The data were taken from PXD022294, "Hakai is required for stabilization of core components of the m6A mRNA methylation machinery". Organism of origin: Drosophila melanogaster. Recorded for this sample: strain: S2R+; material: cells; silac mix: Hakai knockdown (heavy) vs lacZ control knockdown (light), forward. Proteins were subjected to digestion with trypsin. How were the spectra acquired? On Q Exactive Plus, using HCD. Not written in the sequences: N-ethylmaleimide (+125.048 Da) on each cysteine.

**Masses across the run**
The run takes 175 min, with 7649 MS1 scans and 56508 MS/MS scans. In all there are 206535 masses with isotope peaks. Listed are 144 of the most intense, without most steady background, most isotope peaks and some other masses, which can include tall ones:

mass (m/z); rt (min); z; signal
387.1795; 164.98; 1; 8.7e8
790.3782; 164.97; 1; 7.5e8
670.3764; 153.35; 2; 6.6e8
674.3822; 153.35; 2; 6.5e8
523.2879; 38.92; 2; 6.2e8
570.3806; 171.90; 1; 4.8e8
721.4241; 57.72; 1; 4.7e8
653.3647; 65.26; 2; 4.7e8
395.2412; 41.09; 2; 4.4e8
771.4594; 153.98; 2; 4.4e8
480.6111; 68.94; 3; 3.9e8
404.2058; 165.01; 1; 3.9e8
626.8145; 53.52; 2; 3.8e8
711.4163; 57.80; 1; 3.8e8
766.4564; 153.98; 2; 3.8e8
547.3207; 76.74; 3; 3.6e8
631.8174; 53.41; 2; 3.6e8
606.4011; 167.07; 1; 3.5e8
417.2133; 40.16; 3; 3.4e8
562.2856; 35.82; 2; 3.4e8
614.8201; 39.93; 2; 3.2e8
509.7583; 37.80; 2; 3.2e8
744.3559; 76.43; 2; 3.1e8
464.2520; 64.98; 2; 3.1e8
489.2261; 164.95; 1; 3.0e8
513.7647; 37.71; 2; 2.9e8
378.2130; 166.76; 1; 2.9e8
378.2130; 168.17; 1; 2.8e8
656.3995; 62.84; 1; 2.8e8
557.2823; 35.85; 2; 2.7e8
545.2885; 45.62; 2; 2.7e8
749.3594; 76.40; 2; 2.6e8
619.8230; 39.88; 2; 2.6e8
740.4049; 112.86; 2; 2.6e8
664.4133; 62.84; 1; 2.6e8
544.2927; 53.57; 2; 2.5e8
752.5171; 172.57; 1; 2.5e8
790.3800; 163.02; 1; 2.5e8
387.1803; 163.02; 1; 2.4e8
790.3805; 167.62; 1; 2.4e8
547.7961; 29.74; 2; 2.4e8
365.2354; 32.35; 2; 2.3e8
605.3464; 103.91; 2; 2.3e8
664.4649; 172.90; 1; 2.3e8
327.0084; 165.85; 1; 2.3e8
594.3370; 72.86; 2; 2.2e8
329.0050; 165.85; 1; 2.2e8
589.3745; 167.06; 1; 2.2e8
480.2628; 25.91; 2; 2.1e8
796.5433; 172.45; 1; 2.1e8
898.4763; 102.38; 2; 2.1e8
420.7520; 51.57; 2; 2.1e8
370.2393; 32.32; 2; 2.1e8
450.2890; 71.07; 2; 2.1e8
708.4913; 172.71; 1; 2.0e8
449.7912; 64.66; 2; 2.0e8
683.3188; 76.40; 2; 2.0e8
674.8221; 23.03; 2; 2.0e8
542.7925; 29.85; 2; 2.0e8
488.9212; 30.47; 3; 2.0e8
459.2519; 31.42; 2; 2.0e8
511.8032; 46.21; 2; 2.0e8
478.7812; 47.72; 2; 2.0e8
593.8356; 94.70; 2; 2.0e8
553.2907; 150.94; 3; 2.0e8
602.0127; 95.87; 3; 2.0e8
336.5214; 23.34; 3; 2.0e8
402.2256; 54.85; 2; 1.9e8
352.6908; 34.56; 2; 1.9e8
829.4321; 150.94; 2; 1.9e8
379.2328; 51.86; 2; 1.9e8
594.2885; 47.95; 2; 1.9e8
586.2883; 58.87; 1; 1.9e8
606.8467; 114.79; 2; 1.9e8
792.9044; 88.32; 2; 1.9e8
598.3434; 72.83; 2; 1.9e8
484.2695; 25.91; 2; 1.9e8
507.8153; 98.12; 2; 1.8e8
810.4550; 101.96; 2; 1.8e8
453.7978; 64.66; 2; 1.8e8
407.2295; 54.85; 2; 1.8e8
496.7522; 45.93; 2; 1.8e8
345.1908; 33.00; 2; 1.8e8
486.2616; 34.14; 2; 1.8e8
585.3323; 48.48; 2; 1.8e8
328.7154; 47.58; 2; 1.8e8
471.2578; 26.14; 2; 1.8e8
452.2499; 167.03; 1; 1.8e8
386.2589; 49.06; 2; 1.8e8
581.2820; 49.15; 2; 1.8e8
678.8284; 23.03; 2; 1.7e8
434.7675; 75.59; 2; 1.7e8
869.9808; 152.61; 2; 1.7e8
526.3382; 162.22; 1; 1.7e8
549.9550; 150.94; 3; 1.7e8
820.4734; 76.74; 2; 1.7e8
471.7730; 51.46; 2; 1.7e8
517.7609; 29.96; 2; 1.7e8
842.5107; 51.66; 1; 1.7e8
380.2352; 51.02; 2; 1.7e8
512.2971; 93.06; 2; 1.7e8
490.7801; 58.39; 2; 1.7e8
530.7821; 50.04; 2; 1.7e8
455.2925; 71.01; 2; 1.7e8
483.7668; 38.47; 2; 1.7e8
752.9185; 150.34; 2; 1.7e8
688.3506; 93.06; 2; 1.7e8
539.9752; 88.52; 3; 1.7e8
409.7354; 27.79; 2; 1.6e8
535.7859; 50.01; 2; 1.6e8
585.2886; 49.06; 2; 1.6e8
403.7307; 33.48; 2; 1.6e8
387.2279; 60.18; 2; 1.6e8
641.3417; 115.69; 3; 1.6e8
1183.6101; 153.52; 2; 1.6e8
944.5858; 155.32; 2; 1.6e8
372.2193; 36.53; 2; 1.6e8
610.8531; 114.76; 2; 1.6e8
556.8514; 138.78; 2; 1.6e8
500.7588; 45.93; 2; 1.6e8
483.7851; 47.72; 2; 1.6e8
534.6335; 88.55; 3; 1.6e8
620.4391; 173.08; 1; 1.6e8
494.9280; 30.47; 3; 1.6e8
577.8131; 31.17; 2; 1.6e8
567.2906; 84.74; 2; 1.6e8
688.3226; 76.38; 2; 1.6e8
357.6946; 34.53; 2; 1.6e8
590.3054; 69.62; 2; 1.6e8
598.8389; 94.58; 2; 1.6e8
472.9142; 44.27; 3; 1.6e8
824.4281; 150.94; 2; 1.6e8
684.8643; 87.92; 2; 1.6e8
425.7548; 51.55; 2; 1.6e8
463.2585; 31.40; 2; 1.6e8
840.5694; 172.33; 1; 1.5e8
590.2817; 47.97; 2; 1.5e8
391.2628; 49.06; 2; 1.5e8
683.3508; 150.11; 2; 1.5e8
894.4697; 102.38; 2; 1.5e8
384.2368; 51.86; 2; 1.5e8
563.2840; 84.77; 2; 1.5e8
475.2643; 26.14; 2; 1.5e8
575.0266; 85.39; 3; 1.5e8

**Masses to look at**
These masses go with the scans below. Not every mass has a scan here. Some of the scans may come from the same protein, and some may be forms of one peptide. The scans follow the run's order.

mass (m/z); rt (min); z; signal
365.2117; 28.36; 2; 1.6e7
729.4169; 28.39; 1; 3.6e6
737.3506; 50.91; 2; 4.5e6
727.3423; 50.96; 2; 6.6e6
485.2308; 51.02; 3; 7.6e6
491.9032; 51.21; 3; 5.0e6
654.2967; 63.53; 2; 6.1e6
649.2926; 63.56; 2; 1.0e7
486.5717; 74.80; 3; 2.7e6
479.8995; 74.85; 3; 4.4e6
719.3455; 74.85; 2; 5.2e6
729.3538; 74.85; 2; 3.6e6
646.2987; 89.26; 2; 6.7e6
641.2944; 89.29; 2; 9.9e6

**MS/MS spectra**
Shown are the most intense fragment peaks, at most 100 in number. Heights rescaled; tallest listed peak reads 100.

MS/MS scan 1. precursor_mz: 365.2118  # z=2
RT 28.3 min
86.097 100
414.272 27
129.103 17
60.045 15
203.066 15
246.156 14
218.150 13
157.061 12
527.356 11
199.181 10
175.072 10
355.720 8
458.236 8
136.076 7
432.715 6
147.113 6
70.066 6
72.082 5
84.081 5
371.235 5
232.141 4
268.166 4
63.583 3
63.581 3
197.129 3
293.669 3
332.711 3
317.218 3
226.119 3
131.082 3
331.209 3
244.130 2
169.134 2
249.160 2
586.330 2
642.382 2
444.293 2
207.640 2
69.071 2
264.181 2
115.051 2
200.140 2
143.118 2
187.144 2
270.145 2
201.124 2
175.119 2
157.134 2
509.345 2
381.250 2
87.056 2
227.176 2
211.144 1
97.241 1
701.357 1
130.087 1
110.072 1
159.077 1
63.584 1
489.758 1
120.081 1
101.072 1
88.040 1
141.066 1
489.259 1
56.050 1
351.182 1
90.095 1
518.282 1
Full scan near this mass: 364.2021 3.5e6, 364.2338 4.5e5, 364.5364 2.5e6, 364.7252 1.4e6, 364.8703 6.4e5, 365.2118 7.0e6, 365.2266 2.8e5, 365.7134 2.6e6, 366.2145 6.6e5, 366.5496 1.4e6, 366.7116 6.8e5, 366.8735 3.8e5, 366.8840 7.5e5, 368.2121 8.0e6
Explained peaks:
y1: 147.113
y2: 218.150
y3: 317.218
y4: 414.272
y4++: 207.640
y5: 527.356
y5++: 264.181
y6: 642.382
b2: 203.066
y1-H2O: 129.103
y1-NH3: 130.087
y2-H2O: 200.140
y2-NH3: 201.124
a1: 60.045
a2: 175.072
int(PV-CO): 169.134
int(PV): 197.129
int(LP): 211.144
int(PVA): 268.166
int(LPVA): 381.250
immonium P: 70.066
immonium V: 72.082
immonium K-NH3: 84.081
immonium L/I: 86.097
immonium D: 88.040
Call: SDLPVAK
Probability correct: 99%

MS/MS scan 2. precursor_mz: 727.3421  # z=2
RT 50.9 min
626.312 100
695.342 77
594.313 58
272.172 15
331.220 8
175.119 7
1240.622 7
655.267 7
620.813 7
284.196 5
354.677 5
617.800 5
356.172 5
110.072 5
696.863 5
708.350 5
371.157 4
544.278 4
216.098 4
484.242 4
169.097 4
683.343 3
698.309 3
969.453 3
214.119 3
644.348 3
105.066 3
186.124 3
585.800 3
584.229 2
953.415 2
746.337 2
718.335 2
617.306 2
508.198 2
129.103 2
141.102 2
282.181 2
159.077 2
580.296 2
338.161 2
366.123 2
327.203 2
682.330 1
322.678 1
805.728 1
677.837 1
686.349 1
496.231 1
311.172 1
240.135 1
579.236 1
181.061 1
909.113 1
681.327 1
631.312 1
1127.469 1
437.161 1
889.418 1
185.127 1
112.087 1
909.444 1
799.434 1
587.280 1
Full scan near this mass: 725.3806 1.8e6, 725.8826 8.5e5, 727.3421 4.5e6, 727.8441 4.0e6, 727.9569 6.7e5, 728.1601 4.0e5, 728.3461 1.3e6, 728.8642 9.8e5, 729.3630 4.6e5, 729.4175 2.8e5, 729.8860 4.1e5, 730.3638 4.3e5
Explained peaks:
y1: 175.119
y2: 331.220
y5: 708.350
y10++: 626.312
b4: 371.157
b5: 484.242
b6: 631.312
b7: 746.337
y5-CH4SO: 644.348
y7-NH3: 953.415
y10-CH4SO++: 594.313
y10-H2O++: 617.306
y10-NH3++: 617.800
prec-CH4SO++: 695.342
prec-H2O++: 718.335
int(PAI): 282.181
int(PAIFD): 544.278
immonium R-NH3: 112.087
Call: SDPAIFDM[Oxidation]TERR
Probability correct: 99%

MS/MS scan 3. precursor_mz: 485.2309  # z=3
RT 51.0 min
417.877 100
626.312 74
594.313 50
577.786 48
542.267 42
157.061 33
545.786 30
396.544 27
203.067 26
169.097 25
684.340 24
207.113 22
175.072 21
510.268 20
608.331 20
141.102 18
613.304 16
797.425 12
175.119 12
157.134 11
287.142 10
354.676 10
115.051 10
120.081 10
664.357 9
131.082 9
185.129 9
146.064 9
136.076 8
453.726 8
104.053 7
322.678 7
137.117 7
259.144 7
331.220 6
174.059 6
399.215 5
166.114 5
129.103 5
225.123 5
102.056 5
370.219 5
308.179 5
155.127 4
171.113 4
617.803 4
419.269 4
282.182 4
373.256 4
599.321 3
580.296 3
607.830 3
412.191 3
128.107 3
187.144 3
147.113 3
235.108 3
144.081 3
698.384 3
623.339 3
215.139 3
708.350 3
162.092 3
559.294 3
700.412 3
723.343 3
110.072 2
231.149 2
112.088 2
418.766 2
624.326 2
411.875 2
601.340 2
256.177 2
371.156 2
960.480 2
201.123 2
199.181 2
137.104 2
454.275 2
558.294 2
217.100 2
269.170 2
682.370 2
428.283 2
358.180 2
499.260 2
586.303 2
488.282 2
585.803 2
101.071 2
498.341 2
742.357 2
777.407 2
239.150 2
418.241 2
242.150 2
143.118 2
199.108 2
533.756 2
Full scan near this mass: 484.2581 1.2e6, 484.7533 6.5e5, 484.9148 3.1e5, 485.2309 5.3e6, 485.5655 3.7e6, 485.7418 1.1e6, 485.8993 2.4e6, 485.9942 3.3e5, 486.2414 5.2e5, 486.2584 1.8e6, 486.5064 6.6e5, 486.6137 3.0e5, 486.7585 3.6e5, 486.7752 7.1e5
Same neutral mass as scan 2, in a different charge state and at about the same time. Shared peaks include that scan's b4, y1, y2, y5 and y10++.
Explained peaks:
y1: 175.119
y2: 331.220
y2++: 166.114
y5: 708.350
y5++: 354.676
y6++: 412.191
y8++: 542.267
y9++: 577.786
y10++: 626.312
y10+++: 417.877
b2: 203.067
b4: 371.156
y5-CH4SO++: 322.678
y8-CH4SO++: 510.268
y8-NH3++: 533.756
y9-CH4SO++: 545.786
y10-CH4SO++: 594.313
y10-NH3++: 617.803
b6-H2O: 613.304
a2: 175.072
int(PAI): 282.182
immonium E: 102.056
immonium M: 104.053
immonium R-NH3: 112.088
immonium F: 120.081
Call: SDPAIFDM[Oxidation]TERR
Probability correct: 99%

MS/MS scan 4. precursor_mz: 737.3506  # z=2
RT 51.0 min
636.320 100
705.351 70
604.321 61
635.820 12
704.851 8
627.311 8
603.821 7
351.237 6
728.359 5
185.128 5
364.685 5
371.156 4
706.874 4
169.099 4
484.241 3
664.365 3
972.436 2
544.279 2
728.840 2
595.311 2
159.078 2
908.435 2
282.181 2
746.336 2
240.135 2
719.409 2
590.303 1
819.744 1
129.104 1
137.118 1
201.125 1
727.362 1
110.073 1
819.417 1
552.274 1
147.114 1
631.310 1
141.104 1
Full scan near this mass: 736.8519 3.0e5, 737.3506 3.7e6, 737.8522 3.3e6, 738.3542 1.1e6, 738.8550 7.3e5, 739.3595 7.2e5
Against scan 3, this peptide measures about 20.02 Da heavier. Shared peaks include that scan's b4. Shifted by that mass, divided by the ion's charge: scan 3's y2 to 351.237, y5 to 728.359, y8++ to 552.274, y10++ to 636.320.
Explained peaks:
y1: 185.128
y2: 351.237
y5: 728.359
y8++: 552.274
y10++: 636.320
b4: 371.156
b5: 484.241
b6: 631.310
b7: 746.336
y5-CH4SO: 664.365
y10-CH4SO++: 604.321
y10-H2O++: 627.311
prec-CH4SO++: 705.351
prec-NH3++: 728.840
int(PA-CO): 141.104
int(PA): 169.099
int(PAI): 282.181
int(PAIFD): 544.279
Call: SDPAIFDM[Oxidation]TER[Label:13C(6)15N(4)]R[Label:13C(6)15N(4)]
Probability correct: 99%

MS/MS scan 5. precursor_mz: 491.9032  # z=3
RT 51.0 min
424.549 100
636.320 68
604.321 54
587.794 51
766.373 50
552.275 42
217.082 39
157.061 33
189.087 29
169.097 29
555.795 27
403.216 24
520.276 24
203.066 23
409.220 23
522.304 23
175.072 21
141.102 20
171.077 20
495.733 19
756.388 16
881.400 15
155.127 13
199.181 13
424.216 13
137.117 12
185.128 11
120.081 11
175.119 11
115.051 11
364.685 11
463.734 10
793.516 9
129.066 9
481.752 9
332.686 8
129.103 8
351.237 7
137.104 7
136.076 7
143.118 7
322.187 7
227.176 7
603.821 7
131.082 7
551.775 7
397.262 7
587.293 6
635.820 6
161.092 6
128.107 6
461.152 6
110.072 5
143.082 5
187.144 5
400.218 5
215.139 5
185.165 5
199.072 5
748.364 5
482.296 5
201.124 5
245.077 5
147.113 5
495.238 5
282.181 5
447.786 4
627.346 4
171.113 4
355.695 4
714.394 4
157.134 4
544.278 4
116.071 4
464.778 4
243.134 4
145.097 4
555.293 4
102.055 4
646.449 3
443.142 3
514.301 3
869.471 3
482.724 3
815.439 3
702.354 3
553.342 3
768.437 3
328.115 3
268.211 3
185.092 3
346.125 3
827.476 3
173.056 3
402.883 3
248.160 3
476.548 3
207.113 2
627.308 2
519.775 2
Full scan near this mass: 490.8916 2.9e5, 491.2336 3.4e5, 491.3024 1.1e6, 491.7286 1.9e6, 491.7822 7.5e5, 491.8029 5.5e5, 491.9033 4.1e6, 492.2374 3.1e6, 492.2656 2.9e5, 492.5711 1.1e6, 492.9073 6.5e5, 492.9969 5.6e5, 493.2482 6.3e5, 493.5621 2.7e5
The same neutral mass as scan 4, in a different charge state and at about the same time. Shared peaks include scan 4's y1, y2, y8++ and y10++.
Explained peaks:
y1: 185.128
y2: 351.237
y5++: 364.685
y7++: 495.733
y8++: 552.275
y9++: 587.794
y10++: 636.320
y10+++: 424.549
b2: 203.066
y5-CH4SO++: 332.686
y7-CH4SO++: 463.734
y8-CH4SO++: 520.276
y9-CH4SO++: 555.795
y10-CH4SO++: 604.321
a2: 175.072
int(PAI): 282.181
int(PAIFD): 544.278
immonium E: 102.055
immonium F: 120.081
Call: SDPAIFDM[Oxidation]TER[Label:13C(6)15N(4)]R[Label:13C(6)15N(4)]
Probability correct: 99%

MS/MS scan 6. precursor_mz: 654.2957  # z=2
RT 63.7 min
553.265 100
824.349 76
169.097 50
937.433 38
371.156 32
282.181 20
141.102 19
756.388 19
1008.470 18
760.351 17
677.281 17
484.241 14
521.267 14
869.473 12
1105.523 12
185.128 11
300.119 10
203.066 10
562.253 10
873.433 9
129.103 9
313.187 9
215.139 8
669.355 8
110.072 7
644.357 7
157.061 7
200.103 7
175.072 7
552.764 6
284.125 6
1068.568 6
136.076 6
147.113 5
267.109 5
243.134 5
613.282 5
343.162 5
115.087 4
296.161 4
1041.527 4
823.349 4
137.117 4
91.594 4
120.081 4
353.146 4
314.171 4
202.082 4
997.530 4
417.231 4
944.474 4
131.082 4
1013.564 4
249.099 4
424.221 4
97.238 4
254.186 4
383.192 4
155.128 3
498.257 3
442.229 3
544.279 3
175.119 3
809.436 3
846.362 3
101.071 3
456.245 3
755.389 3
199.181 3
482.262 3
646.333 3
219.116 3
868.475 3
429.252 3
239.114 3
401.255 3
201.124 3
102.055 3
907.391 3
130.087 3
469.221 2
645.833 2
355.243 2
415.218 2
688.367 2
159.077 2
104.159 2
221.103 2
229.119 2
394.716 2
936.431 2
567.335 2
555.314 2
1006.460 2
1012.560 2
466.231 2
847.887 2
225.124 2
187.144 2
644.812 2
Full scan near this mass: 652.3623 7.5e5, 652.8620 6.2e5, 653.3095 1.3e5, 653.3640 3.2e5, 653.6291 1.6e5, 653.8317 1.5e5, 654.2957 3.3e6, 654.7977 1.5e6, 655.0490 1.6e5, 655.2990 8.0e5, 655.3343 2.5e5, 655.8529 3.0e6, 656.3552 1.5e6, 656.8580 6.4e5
Compared with scan 4, this peptide measures about 166.11 Da lighter. Shared peaks include scan 4's b4, b5 and y1. Moved by the same mass, divided by the ion's charge: scan 4's y5 to 562.253 (y4 here), y8++ to 469.221 (y7++ here), y10++ to 553.265 (y9++ here).
Explained peaks:
y1: 185.128
y2: 314.171
y3: 415.218
y4: 562.253
y5: 677.281
y6: 824.349
y7: 937.433
y7++: 469.221
y8: 1008.470
y9: 1105.523
y9++: 553.265
b2: 203.066
b3: 300.119
b4: 371.156
b5: 484.241
y2-H2O: 296.161
y4-CH4SO: 498.257
y5-CH4SO: 613.282
y6-CH4SO: 760.351
y7-CH4SO: 873.433
y8-CH4SO: 944.474
y9-CH4SO: 1041.527
y9-CH4SO++: 521.267
b4-H2O: 353.146
b5-H2O: 466.231
a2: 175.072
a4: 343.162
a5: 456.245
int(PA-CO): 141.102
int(PA): 169.097
int(PAI): 282.181
int(DPA): 284.125
int(PAIF): 429.252
int(PAIFD): 544.279
immonium E: 102.055
immonium F: 120.081
Call: SDPAIFDM[Oxidation]TER[Label:13C(6)15N(4)]
Probability correct: 99%

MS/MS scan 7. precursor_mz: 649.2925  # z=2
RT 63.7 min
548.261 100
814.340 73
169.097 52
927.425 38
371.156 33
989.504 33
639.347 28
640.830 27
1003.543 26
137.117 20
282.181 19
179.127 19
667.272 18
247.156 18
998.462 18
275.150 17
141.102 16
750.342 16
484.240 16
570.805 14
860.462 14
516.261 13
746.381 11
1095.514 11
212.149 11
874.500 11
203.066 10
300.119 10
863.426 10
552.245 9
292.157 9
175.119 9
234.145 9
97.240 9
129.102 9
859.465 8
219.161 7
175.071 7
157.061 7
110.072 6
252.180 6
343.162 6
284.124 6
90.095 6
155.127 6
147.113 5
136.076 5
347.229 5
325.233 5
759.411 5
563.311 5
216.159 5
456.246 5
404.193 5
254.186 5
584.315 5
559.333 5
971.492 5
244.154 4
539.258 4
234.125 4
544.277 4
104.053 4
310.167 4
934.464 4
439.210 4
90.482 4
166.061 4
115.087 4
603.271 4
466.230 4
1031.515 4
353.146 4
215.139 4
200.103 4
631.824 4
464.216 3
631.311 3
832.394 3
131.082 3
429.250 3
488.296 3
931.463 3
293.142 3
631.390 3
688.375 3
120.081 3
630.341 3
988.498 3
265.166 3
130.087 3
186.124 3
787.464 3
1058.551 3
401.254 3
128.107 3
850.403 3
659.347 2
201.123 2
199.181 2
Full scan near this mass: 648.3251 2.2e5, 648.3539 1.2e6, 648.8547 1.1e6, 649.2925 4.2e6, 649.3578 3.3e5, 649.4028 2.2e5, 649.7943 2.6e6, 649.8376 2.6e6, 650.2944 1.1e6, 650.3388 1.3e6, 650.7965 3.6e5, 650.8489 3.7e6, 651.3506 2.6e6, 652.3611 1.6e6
Against scan 6, the neutral mass is about 10.01 Da lighter. Recurring here: that scan's b2, b3, b4 and b5. Moved by the same mass: scan 6's y1 to 175.119, y4 to 552.245, y5 to 667.272, y6 to 814.340, y7 to 927.425.
Explained peaks:
y1: 175.119
y4: 552.245
y5: 667.272
y6: 814.340
y7: 927.425
y7++: 464.216
y8: 998.462
y9: 1095.514
y9++: 548.261
b2: 203.066
b3: 300.119
b4: 371.156
b5: 484.240
b6: 631.311
y5-CH4SO: 603.271
y6-CH4SO: 750.342
y7-CH4SO: 863.426
y8-CH4SO: 934.464
y9-CH4SO: 1031.515
y9-CH4SO++: 516.261
y9-H2O++: 539.258
b4-H2O: 353.146
b5-H2O: 466.230
a2: 175.071
a4: 343.162
a5: 456.246
int(PAI): 282.181
int(DPA): 284.124
int(PAIF): 429.250
int(PAIFD): 544.277
immonium M: 104.053
immonium F: 120.081
Call: SDPAIFDM[Oxidation]TER
Probability correct: 99%

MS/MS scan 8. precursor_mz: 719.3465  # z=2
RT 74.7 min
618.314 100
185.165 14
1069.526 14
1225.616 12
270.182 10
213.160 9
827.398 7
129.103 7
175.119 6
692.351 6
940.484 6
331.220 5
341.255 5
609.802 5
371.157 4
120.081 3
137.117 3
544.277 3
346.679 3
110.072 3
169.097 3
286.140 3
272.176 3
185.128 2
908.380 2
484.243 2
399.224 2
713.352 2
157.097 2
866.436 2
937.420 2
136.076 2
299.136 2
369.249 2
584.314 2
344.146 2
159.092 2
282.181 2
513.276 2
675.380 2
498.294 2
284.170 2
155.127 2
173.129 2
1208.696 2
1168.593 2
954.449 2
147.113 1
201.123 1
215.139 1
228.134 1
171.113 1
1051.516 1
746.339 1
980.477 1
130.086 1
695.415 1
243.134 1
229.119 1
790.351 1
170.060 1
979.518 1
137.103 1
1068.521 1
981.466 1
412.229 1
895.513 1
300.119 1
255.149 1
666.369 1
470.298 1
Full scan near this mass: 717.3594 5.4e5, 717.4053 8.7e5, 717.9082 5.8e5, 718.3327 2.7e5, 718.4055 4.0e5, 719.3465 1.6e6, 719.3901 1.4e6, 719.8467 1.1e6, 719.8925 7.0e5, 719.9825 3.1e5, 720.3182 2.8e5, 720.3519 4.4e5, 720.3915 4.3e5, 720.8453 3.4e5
Relative to scan 2, this peptide measures about 15.99 Da lighter. Shared peaks include that scan's b4, b5, b7, y1 and y2. Shifted by that mass, divided by the ion's charge: that scan's y5 to 692.351, y10++ to 618.314.
Explained peaks:
y1: 175.119
y2: 331.220
y5: 692.351
y7: 954.449
y10++: 618.314
b3: 300.119
b4: 371.157
b5: 484.243
b7: 746.339
y6-NH3: 790.351
y7-NH3: 937.420
y10-NH3++: 609.802
int(PA): 169.097
int(AI): 185.128
int(PAI): 282.181
int(PAIFD): 544.277
immonium F: 120.081
Call: SDPAIFDMTERR
Probability correct: 99%

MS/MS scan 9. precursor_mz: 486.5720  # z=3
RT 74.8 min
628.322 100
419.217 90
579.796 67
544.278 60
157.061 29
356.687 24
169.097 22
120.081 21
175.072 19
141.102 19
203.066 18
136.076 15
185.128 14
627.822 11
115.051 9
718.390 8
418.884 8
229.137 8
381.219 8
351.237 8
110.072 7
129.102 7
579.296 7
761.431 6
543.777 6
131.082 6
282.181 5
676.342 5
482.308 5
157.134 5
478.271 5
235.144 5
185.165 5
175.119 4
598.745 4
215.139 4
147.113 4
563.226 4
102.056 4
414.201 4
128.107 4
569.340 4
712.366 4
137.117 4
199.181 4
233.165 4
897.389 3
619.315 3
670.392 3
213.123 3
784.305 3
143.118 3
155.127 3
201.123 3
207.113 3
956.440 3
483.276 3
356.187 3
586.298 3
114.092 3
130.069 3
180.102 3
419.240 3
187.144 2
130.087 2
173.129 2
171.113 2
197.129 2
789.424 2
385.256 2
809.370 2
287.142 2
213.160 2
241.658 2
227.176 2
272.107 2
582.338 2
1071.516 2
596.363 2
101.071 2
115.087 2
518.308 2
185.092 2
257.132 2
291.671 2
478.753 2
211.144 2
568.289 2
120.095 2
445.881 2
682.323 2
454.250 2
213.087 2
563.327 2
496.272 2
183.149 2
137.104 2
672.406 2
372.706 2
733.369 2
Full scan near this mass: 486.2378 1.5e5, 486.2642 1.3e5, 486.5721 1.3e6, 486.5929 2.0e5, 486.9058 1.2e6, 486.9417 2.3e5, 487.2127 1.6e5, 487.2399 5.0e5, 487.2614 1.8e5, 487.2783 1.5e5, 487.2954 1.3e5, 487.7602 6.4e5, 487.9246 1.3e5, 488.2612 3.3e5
Compared with scan 4, this peptide measures about 15.99 Da lighter. Shared peaks include scan 4's y1 and y2. Shifted by that mass, divided by the ion's charge: that scan's y5 to 712.366, y8++ to 544.278, y10++ to 628.322.
Explained peaks:
y1: 185.128
y2: 351.237
y5: 712.366
y5++: 356.687
y6++: 414.201
y8++: 544.278
y9++: 579.796
y10++: 628.322
y10+++: 419.217
b2: 203.066
y10-H2O++: 619.315
a2: 175.072
int(PA-CO): 141.102
int(PA): 169.097
int(DP-CO): 185.092
int(DP): 213.087
int(PAI): 282.181
immonium E: 102.056
immonium F: 120.081
Call: SDPAIFDMTER[Label:13C(6)15N(4)]R[Label:13C(6)15N(4)]
Probability correct: 99%

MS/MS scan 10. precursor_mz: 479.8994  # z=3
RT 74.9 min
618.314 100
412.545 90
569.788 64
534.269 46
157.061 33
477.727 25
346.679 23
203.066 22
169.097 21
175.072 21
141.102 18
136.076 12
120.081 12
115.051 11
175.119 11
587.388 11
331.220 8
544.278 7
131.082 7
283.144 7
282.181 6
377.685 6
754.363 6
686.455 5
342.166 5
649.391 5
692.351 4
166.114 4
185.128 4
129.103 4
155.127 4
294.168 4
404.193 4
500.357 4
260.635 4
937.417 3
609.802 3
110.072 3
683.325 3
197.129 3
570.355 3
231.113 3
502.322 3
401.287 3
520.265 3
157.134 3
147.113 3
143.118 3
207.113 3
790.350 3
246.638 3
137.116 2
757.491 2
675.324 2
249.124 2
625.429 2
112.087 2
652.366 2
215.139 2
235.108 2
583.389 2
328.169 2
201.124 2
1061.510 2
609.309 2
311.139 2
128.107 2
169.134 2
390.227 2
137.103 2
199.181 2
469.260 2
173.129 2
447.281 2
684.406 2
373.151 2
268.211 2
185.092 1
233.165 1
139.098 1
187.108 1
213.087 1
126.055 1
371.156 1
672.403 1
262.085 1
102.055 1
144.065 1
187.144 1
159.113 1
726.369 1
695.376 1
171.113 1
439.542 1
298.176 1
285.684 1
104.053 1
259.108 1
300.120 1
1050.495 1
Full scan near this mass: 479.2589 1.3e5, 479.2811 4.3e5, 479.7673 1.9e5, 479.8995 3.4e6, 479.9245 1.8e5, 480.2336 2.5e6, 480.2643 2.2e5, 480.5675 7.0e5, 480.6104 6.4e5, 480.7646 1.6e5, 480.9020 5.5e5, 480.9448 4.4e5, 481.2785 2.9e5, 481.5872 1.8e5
The same neutral mass as scan 8, at another charge and at about the same time. The peaks in common include scan 8's b3, b4, y1, y2, y5 and y10++.
Explained peaks:
y1: 175.119
y2: 331.220
y2++: 166.114
y5: 692.351
y5++: 346.679
y6++: 404.193
y7++: 477.727
y8++: 534.269
y9++: 569.788
y10++: 618.314
y10+++: 412.545
b2: 203.066
b3: 300.120
b4: 371.156
y5-NH3: 675.324
y6-NH3: 790.350
y7-NH3: 937.417
y8-NH3: 1050.495
y10-H2O++: 609.309
y10-NH3++: 609.802
a2: 175.072
int(PA-CO): 141.102
int(AI-CO): 157.134
int(PA): 169.097
int(DP-CO): 185.092
int(AI): 185.128
int(DP): 213.087
int(PAI): 282.181
int(PAIFD): 544.278
immonium E: 102.055
immonium M: 104.053
immonium R-NH3: 112.087
immonium F: 120.081
Call: SDPAIFDMTERR
Probability correct: 99%

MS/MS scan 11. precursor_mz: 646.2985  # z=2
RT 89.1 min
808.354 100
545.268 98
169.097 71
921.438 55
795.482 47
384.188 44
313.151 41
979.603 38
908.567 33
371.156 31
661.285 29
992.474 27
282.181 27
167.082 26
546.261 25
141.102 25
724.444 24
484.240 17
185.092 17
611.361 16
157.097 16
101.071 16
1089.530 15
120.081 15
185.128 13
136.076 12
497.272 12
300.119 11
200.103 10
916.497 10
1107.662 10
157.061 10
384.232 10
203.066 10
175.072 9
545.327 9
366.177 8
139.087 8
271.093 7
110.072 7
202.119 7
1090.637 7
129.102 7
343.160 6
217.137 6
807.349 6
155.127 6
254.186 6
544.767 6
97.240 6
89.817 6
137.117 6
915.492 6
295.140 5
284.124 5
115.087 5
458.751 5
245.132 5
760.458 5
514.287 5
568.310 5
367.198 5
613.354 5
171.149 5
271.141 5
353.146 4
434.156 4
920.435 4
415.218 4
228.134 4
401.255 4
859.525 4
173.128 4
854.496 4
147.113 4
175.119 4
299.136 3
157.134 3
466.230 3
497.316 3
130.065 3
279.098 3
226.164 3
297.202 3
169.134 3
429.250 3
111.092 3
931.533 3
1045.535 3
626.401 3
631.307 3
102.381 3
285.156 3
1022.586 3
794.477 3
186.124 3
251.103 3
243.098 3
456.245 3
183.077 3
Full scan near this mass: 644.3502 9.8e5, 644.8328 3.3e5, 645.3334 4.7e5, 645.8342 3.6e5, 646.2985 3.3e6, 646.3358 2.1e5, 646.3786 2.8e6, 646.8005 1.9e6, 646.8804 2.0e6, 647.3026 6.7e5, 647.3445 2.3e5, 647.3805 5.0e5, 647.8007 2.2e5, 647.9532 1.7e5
Relative to scan 6, the neutral mass is about 15.99 Da lighter. The peaks in common include scan 6's b2, b3, b4, b5, y1 and y3. Moved by the same mass: scan 6's y4 to 546.261, y5 to 661.285, y6 to 808.354, y7 to 921.438, y8 to 992.474.
Explained peaks:
y1: 185.128
y3: 415.218
y4: 546.261
y5: 661.285
y6: 808.354
y7: 921.438
y8: 992.474
y9: 1089.530
y9++: 545.268
b2: 203.066
b3: 300.119
b4: 371.156
b5: 484.240
b6: 631.307
b4-H2O: 353.146
b5-H2O: 466.230
a2: 175.072
a4: 343.160
a5: 456.245
int(PAI): 282.181
int(DPA): 284.124
int(PAIF): 429.250
immonium F: 120.081
Call: SDPAIFDMTER[Label:13C(6)15N(4)]
Probability correct: 99%

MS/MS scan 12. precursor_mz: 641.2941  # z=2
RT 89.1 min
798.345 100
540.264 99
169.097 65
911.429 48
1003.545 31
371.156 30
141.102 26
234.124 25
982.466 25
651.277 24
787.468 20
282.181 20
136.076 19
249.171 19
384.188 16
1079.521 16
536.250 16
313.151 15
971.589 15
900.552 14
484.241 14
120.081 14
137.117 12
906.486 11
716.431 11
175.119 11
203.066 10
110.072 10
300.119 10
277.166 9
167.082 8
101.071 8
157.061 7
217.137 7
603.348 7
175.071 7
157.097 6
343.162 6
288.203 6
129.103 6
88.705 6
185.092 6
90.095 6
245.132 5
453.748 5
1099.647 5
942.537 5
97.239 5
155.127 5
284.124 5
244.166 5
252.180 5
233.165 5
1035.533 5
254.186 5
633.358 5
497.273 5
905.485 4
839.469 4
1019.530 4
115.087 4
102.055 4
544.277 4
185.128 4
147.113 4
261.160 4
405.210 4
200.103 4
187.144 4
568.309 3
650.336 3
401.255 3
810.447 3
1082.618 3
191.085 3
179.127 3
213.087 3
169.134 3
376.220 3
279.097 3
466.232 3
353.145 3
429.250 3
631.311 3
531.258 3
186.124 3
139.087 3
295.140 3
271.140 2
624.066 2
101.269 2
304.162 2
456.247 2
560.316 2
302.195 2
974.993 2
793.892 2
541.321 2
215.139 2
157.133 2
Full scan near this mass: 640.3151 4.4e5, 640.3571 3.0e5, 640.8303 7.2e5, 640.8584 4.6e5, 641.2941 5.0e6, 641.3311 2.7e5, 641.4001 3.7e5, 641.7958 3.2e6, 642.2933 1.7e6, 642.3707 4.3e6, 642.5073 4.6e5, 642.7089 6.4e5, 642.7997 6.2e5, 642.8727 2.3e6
Relative to scan 11, this peptide measures about 10.01 Da lighter. Shared peaks include that scan's b2, b3, b4, b5 and b6. Shifted by that mass: that scan's y1 to 175.119, y3 to 405.210, y4 to 536.250, y5 to 651.277, y6 to 798.345.
Explained peaks:
y1: 175.119
y2: 304.162
y3: 405.210
y4: 536.250
y5: 651.277
y6: 798.345
y7: 911.429
y8: 982.466
y9: 1079.521
y9++: 540.264
b2: 203.066
b3: 300.119
b4: 371.156
b5: 484.241
b6: 631.311
y9-H2O++: 531.258
b4-H2O: 353.145
b5-H2O: 466.232
a2: 175.071
a4: 343.162
a5: 456.247
int(PA-CO): 141.102
int(AI-CO): 157.133
int(PA): 169.097
int(DP-CO): 185.092
int(AI): 185.128
int(DP): 213.087
int(IF-CO): 233.165
int(IF): 261.160
int(PAI): 282.181
int(DPA): 284.124
int(PAIF): 429.250
int(PAIFD): 544.277
immonium E: 102.055
immonium F: 120.081
Call: SDPAIFDMTER
Probability correct: 99%

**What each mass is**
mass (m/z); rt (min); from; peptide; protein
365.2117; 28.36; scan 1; SDLPVAK; PH4alphaEFB
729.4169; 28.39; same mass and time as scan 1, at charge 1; SDLPVAK; PH4alphaEFB
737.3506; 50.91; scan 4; SDPAIFDM[Oxidation]TER[Label:13C(6)15N(4)]R[Label:13C(6)15N(4)]; PH4alphaEFB
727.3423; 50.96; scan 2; SDPAIFDM[Oxidation]TERR; PH4alphaEFB
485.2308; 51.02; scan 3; SDPAIFDM[Oxidation]TERR; PH4alphaEFB
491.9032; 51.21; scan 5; SDPAIFDM[Oxidation]TER[Label:13C(6)15N(4)]R[Label:13C(6)15N(4)]; PH4alphaEFB
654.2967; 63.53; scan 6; SDPAIFDM[Oxidation]TER[Label:13C(6)15N(4)]; PH4alphaEFB
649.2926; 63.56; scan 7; SDPAIFDM[Oxidation]TER; PH4alphaEFB
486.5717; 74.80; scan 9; SDPAIFDMTER[Label:13C(6)15N(4)]R[Label:13C(6)15N(4)]; PH4alphaEFB
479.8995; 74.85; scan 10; SDPAIFDMTERR; PH4alphaEFB
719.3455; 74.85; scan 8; SDPAIFDMTERR; PH4alphaEFB
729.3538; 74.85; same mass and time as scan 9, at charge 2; SDPAIFDMTER[Label:13C(6)15N(4)]R[Label:13C(6)15N(4)]; PH4alphaEFB
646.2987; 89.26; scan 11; SDPAIFDMTER[Label:13C(6)15N(4)]; PH4alphaEFB
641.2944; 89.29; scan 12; SDPAIFDMTER; PH4alphaEFB

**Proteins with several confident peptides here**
- Scans 1, 2, 3, 4, 5, 6, 7, 8, 9, 10, 11 and 12: 3 peptides of procollagen-proline 4-dioxygenase (PH4alphaEFB, Q9VA69). These scans cover residues 282-300 of its 550 residues.